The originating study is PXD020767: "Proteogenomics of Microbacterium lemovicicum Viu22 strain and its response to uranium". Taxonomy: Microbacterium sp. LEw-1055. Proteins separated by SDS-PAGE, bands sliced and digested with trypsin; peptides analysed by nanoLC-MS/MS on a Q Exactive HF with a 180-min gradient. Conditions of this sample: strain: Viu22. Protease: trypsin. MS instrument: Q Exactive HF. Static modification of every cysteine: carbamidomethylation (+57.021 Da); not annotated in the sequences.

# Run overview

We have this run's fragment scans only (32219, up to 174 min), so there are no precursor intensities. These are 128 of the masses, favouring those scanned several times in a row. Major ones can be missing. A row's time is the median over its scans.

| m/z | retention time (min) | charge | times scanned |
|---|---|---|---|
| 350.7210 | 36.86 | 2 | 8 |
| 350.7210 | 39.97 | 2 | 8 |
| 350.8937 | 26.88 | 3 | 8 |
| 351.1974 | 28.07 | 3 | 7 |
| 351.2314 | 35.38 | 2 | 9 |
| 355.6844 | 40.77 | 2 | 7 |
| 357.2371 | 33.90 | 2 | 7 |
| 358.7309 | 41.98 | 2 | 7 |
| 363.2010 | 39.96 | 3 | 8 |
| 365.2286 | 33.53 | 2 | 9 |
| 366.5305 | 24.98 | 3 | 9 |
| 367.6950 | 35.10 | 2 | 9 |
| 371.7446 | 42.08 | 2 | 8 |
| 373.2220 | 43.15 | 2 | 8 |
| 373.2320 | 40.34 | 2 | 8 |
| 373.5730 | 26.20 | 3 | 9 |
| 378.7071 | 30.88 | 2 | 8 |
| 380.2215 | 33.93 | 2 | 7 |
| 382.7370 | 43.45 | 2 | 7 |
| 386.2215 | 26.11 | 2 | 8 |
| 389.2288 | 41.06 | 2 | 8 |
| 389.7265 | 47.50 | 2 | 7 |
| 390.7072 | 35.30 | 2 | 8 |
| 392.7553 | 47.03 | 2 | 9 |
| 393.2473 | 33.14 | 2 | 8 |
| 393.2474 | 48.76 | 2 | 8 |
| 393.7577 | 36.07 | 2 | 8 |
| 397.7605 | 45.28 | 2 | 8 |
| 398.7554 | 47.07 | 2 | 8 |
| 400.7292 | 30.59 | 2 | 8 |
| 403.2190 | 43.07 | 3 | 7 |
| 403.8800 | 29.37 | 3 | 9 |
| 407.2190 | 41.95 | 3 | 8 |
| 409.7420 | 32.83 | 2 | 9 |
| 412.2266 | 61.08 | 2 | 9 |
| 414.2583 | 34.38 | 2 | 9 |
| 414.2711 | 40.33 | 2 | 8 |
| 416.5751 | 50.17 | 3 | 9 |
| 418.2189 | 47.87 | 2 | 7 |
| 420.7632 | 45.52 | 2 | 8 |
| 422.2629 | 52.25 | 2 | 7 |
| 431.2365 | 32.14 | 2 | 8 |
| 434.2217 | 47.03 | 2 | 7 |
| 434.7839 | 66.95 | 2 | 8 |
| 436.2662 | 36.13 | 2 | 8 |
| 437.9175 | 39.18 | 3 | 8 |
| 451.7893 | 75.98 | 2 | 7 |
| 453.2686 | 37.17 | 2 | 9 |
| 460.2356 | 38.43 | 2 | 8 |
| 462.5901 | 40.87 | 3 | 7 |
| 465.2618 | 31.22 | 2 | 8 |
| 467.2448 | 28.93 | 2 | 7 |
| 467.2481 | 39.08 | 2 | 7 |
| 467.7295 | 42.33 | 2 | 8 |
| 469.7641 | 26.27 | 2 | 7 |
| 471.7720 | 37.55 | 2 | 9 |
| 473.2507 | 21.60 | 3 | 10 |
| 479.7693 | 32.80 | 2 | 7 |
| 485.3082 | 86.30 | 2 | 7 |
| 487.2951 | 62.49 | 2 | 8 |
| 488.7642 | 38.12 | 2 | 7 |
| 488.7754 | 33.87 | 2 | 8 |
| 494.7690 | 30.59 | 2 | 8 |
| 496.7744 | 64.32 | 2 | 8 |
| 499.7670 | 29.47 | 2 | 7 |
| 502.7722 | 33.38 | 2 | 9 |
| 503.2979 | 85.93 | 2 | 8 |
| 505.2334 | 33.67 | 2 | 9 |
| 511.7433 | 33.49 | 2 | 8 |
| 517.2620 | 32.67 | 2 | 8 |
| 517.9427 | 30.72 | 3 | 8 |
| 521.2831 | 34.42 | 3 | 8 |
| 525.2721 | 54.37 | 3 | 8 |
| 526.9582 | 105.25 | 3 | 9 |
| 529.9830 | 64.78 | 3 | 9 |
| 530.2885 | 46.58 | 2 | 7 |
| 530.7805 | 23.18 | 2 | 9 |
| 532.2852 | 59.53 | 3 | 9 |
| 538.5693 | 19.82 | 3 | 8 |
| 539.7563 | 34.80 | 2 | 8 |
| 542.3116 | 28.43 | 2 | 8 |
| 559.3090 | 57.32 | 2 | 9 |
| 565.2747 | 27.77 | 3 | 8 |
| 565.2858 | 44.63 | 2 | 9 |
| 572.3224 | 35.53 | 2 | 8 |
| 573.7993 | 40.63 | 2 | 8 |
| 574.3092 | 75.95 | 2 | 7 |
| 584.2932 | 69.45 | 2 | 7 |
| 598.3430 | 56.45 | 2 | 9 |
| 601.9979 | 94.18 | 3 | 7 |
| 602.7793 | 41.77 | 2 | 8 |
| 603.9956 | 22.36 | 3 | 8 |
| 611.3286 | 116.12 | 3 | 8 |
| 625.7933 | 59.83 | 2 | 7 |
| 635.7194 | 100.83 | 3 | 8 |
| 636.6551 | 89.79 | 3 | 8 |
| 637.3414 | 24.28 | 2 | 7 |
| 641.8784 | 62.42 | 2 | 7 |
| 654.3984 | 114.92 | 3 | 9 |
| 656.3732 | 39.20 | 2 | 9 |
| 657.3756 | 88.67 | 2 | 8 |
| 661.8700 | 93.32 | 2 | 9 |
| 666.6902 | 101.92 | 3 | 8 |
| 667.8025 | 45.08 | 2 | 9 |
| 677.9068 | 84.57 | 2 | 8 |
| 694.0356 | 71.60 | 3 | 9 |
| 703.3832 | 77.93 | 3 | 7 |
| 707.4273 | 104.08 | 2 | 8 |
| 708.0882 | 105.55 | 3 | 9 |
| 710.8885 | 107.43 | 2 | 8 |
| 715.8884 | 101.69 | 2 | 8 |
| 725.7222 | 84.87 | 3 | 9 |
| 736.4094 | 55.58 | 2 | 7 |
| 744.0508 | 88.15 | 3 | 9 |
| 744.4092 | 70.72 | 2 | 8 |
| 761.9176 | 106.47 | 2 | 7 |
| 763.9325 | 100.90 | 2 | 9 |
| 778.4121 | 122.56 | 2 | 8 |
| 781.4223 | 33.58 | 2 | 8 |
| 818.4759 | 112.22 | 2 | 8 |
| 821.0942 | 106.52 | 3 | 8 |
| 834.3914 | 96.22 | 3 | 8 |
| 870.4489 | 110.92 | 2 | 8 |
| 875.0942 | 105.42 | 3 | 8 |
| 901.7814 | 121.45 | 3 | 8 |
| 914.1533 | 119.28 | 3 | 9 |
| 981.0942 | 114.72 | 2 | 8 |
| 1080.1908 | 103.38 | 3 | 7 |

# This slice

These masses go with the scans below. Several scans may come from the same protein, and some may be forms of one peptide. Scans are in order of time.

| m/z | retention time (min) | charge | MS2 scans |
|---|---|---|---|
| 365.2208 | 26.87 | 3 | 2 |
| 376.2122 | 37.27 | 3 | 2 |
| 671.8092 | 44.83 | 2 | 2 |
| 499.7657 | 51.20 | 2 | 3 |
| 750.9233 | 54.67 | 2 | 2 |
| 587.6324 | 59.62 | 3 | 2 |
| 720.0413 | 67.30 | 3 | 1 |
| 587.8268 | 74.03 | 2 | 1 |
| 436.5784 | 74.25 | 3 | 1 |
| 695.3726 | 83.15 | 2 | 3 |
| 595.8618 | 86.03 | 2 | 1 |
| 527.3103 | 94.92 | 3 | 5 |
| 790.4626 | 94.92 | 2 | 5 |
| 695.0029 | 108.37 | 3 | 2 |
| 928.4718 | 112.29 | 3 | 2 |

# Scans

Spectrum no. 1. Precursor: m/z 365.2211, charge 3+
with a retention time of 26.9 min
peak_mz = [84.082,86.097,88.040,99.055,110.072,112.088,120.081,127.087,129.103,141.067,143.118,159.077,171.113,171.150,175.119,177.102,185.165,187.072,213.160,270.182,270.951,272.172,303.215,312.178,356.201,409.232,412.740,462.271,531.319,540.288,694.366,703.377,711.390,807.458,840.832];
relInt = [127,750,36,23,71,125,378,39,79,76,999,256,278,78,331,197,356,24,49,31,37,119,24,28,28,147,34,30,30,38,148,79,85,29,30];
Annotation: 86.097: L/I immonium, 112.088: R-NH3 immonium, 143.118: a2, 171.113: b2, 175.119: y1, 185.165: int VL-CO, 213.160: int VL, 270.182: b3, 272.172: y2, 356.201: y6^2, 412.740: y7^2, 462.271: y8^2, 540.288: y4-NH3, 694.366: y6-NH3, 711.390: y6
Best hit: AVVLGPERPR
ID confidence: 0.99
Source protein: F420-0--gamma-glutamyl ligase (RSA3_13130, A0A147F5J5, Microbacterium testaceum)

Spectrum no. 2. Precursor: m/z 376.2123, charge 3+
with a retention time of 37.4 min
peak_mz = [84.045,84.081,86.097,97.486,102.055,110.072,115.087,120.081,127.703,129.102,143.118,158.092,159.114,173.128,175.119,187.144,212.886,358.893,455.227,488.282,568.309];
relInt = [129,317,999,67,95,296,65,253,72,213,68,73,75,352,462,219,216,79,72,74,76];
Annotation: 84.045: E-H2O immonium, 84.081: K-NH3 immonium, 86.097: L/I immonium, 102.055: E immonium, 158.092: y1-NH3, 175.119: y1, 455.227: b4, 488.282: y4, 568.309: b5
Best hit: KNPDIAELAR
ID confidence: 0.90
Source protein: Argininosuccinate lyase (argH, A0AAD3X464, Microbacterium maritypicum)

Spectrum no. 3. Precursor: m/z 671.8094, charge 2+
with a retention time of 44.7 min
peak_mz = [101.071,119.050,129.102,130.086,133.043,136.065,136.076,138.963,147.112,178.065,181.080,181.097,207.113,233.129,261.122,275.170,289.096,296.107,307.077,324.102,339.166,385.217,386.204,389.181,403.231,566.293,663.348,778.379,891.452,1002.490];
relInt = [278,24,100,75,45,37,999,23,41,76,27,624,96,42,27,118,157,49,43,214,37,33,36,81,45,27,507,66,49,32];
Annotation: 101.071: Q immonium, 129.102: y1-H2O, 130.086: y1-NH3, 133.043: C(cam) immonium, 136.076: Y immonium, 147.112: y1, 233.129: int PY-CO, 261.122: int PY, 275.170: y3, 289.096: int CQ, 296.107: a2, 324.102: b2, 385.217: y4-H2O, 386.204: y4-NH3, 389.181: int PYQ, 403.231: y4, 566.293: y5, 663.348: y6, 778.379: y7, 891.452: y8, 1002.490: y9-NH3
Best hit: YCQLDPYQGAK
ID confidence: 0.99

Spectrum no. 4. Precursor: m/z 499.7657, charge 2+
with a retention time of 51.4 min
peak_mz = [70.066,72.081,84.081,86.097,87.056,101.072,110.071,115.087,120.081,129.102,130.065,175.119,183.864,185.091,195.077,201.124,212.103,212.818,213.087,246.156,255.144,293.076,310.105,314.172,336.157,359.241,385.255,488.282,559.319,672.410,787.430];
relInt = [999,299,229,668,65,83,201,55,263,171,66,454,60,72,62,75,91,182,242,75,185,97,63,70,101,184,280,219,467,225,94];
Annotation: 70.066: P immonium, 86.097: L/I immonium, 87.056: a1, 175.119: y1, 185.091: int PD-CO, 195.077: b2-NH3, 212.103: b2, 213.087: int PD, 246.156: y2, 310.105: b3-NH3, 314.172: int IAE, 359.241: y3, 488.282: y4, 559.319: y5, 787.430: y7
Best hit: NPDIAELAR
ID confidence: 0.99
Source protein: Argininosuccinate lyase (argH, A0AAD3X464, Microbacterium maritypicum)

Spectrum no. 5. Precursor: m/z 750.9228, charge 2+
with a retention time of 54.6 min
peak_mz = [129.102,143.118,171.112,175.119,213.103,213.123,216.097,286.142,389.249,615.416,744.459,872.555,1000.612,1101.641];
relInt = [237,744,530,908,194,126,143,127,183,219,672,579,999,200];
Annotation: 143.118: a2, 171.112: b2, 175.119: y1, 216.097: int NT, 286.142: b3, 389.249: y3, 615.416: y5, 744.459: y6, 872.555: y7, 1000.612: y9
Best hit: VADNTGAKELLTIR
ID confidence: 0.99
Source protein: 50S ribosomal protein L14 (rplN, A0ACD4B3V3, Microbacterium maritypicum)

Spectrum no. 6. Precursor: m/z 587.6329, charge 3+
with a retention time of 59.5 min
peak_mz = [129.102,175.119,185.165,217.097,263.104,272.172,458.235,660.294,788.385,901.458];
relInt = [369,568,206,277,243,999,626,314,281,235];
Annotation: 175.119: y1, 263.104: b2, 272.172: y2, 458.235: y4, 660.294: y6, 788.385: y7
Best hit: FDENAAVILKSDGEPR
ID confidence: 0.90

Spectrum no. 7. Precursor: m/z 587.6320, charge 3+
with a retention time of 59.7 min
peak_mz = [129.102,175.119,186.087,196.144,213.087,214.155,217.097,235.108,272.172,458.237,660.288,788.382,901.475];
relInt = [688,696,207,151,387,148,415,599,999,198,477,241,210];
The same precursor as scan 6 and at about the same time. Recurring here: scan 6's y1, y2, y4, y6 and y7.
Annotation: 175.119: y1, 186.087: int NA, 235.108: a2, 272.172: y2, 458.237: y4, 660.288: y6, 788.382: y7, 901.475: y8
Best hit: FDENAAVILKSDGEPR
ID confidence: 0.90

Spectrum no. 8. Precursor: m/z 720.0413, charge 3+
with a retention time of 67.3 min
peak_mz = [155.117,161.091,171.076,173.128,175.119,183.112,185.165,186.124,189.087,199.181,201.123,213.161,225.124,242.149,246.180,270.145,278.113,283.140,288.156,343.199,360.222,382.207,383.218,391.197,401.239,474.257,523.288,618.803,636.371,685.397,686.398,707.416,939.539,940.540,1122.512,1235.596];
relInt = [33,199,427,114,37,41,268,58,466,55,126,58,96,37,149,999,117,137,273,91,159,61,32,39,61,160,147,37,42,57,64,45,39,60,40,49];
Annotation: 161.091: a2, 171.076: b2-H2O, 173.128: int TV-CO, 183.112: int TV-H2O, 185.165: int VI-CO, 189.087: b2, 201.123: int TV, 213.161: int VI, 246.180: y2, 270.145: b3-H2O, 278.113: int YN, 288.156: b3, 343.199: y3-NH3, 360.222: y3, 391.197: int LYN, 401.239: b4, 523.288: y4, 636.371: y5, 707.416: y6
Best hit: STVILDEDGRVEHALYNVK
ID confidence: 0.90

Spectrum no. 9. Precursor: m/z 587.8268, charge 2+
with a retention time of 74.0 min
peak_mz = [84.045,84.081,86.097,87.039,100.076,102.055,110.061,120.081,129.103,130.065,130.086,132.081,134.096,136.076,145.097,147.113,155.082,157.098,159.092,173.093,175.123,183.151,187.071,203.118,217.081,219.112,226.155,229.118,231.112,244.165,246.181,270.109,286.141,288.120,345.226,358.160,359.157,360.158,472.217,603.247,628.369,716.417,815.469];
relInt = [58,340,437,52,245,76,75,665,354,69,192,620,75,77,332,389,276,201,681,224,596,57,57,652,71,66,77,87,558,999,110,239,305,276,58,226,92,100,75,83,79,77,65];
Annotation: nothing assigned
Best hit: not identified

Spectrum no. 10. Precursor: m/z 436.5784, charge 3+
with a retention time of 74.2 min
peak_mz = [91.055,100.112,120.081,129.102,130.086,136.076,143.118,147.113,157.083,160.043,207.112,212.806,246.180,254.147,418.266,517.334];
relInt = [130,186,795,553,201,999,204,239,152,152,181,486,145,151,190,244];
Annotation: 129.102: y1-H2O, 130.086: y1-NH3, 136.076: Y immonium, 147.113: y1, 207.112: a2, 246.180: y2, 418.266: y4, 517.334: y5
Best hit: YAGLGDTIVATVK
ID confidence: 0.90
Source protein: 50S ribosomal protein L14 (rplN, A0ACD4B3V3, Microbacterium maritypicum)

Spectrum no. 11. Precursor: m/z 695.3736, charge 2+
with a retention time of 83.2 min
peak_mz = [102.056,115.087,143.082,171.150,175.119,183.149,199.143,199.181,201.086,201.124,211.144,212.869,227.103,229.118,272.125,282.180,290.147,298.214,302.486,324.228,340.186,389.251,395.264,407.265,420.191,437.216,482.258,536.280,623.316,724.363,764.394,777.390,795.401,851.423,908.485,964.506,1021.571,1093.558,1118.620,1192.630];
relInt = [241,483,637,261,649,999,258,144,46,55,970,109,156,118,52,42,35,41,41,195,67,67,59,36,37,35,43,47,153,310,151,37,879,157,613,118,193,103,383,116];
Annotation: 102.056: E immonium, 115.087: a2, 143.082: b2, 175.119: y1, 183.149: int PL-CO, 201.086: int AE, 211.144: int PL, 227.103: int EP, 272.125: b3, 290.147: y2, 298.214: int LIA, 324.228: int PLI, 340.186: int EPL, 395.264: int PLIA, 420.191: y3-NH3, 437.216: y3, 482.258: b5, 536.280: y4, 623.316: y5, 724.363: y6, 777.390: y7-H2O, 795.401: y7, 908.485: y8, 1021.571: y9, 1118.620: y10
Best hit: AAEPLIATSVFDR
ID confidence: 0.70
Alternatives: AAEPLLATSVFDR (confidence 0.25)
Source protein: ATP-dependent Clp protease proteolytic subunit (NMQ05_07515, A0ACD4B9Y4, Microbacterium maritypicum)

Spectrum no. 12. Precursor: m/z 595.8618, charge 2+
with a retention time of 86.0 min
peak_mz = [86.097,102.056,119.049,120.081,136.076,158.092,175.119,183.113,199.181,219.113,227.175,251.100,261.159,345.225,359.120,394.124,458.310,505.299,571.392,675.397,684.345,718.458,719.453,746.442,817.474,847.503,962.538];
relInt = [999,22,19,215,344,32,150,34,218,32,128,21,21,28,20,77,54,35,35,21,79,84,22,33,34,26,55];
Annotation: 86.097: L/I immonium, 120.081: F immonium, 199.181: a2, 219.113: int FA, 227.175: b2, 261.159: int LF, 505.299: y5, 675.397: y7, 746.442: y8, 817.474: y9
Best hit: ILFAAAVSAVTK
ID confidence: 0.90
Source protein: F420-0--gamma-glutamyl ligase (RSA3_13130, A0A147F5J5, Microbacterium testaceum)
Probably co-isolated: INDEFLLAVR/2 at m/z 595.33, with 175.119: y1, 345.225: y3, 458.310: y4, 571.392: y5, 718.458: y6, 847.503: y7

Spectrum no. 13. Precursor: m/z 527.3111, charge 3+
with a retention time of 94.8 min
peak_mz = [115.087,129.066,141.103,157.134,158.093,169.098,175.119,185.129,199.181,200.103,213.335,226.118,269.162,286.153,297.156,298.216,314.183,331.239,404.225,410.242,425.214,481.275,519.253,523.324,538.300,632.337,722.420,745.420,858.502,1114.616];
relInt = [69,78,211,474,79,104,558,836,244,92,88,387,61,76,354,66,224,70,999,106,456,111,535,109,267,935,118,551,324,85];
Annotation: 129.066: int AG, 141.103: int PA-CO, 157.134: a2, 158.093: y1-NH3, 169.098: int PA, 175.119: y1, 185.129: b2, 200.103: int AQ, 226.118: int PAG, 286.153: y2-NH3, 297.156: int PAGA, 298.216: b3, 404.225: y3, 425.214: int PAGAQ, 519.253: y4, 523.324: b6, 538.300: int PAGAQL, 632.337: y5, 722.420: b8, 745.420: y6, 858.502: y7, 1114.616: y10
Best hit: IALPAGAQLIIDTQR
ID confidence: 0.99

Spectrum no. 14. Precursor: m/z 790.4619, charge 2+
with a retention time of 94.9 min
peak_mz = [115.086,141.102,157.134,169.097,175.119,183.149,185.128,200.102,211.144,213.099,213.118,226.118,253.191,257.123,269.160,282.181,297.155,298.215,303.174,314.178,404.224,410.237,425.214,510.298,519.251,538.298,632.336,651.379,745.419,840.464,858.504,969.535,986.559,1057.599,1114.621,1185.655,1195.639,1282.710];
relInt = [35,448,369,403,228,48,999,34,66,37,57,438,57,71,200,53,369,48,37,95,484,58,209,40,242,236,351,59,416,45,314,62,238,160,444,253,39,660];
Same neutral mass as scan 13, in a different charge state and at about the same time. Recurring here: that scan's b3, y1, y3, y4, y5, y6, y7 and y10.
Annotation: 141.102: int PA-CO, 157.134: a2, 169.097: int PA, 175.119: y1, 183.149: int LP-CO, 185.128: b2, 200.102: int AQ, 211.144: int LP, 226.118: int PAG, 257.123: int GAQ, 282.181: int ALP, 297.155: int PAGA, 298.215: b3, 303.174: y2, 404.224: y3, 425.214: int PAGAQ, 519.251: y4, 538.298: int PAGAQL, 632.336: y5, 745.419: y6, 858.504: y7, 969.535: y8-NH3, 986.559: y8, 1057.599: y9, 1114.621: y10, 1185.655: y11, 1282.710: y12
Best hit: IALPAGAQLIIDTQR
ID confidence: 0.99

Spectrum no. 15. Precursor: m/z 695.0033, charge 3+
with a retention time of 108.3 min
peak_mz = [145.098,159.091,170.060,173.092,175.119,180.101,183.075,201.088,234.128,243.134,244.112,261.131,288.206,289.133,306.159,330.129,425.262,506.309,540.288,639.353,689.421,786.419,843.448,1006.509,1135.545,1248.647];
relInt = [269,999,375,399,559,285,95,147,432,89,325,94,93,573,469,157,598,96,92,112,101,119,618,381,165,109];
Annotation: 145.098: int TA-CO, 159.091: W immonium, 173.092: int TA, 175.119: y1, 183.075: int AE-H2O, 201.088: int AE, 243.134: int LE, 288.206: y2, 306.159: a2, 330.129: int AEE, 425.262: y3, 540.288: y4, 639.353: y5, 786.419: y6, 843.448: y7, 1006.509: y8, 1135.545: y9, 1248.647: y10
Best hit: WFTAEEALEYGFVDHIR
ID confidence: 0.99
Source protein: ATP-dependent Clp protease proteolytic subunit (NMQ05_07515, A0ACD4B9Y4, Microbacterium maritypicum)

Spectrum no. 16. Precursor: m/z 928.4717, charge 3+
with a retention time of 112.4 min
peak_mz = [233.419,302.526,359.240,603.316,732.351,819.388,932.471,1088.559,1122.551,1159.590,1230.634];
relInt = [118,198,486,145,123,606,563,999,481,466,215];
Annotation: 359.240: y3, 603.316: y5, 732.351: y6, 819.388: y7, 932.471: y8, 1088.559: y10, 1122.551: b13, 1159.590: y11, 1230.634: y12
Best hit: SAVAGVAGHSVGEFAAAAAAGVLSEEDALR
ID confidence: 0.90

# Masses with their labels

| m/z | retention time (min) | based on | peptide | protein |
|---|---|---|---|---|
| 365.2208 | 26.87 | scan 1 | AVVLGPERPR | F420-0--gamma-glutamyl ligase (A0A147F5J5) |
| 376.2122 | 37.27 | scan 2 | KNPDIAELAR | argH |
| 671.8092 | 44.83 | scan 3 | YCQLDPYQGAK | - |
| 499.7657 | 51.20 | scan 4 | NPDIAELAR | argH |
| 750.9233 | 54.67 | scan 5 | VADNTGAKELLTIR | rplN |
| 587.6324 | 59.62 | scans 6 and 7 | FDENAAVILKSDGEPR | - |
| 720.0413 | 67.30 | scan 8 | STVILDEDGRVEHALYNVK | - |
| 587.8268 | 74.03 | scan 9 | no label | - |
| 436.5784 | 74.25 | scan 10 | YAGLGDTIVATVK | rplN |
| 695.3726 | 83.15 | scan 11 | AAEPLIATSVFDR (I or L uncertain) | ATP-dependent Clp protease proteolytic subunit (A0ACD4B9Y4) |
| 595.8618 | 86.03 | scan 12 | ILFAAAVSAVTK | F420-0--gamma-glutamyl ligase (A0A147F5J5) |
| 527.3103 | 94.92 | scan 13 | IALPAGAQLIIDTQR | - |
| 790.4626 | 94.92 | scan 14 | IALPAGAQLIIDTQR | - |
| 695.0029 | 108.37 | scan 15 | WFTAEEALEYGFVDHIR | ATP-dependent Clp protease proteolytic subunit (A0ACD4B9Y4) |
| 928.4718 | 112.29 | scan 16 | SAVAGVAGHSVGEFAAAAAAGVLSEEDALR | - |

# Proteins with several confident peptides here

- Scans 1 and 12: 2 peptides of F420-0--gamma-glutamyl ligase (RSA3_13130, A0A147F5J5, Microbacterium testaceum). These scans cover residues 114-125 and 158-167 of its 232 residues.
- Scans 2 and 4: 2 peptides of Argininosuccinate lyase (argH, A0AAD3X464, Microbacterium maritypicum). These scans cover residues 295-304 of its 476 residues.
- Scans 5 and 10: 2 peptides of 50S ribosomal protein L14 (rplN, A0ACD4B3V3, Microbacterium maritypicum). These scans cover residues 10-23 and 32-44 of its 122 residues.
- Scans 11 and 15: 2 peptides of ATP-dependent Clp protease proteolytic subunit (NMQ05_07515, A0ACD4B9Y4, Microbacterium maritypicum). These scans cover residues 2-14 and 165-181 of its 198 residues.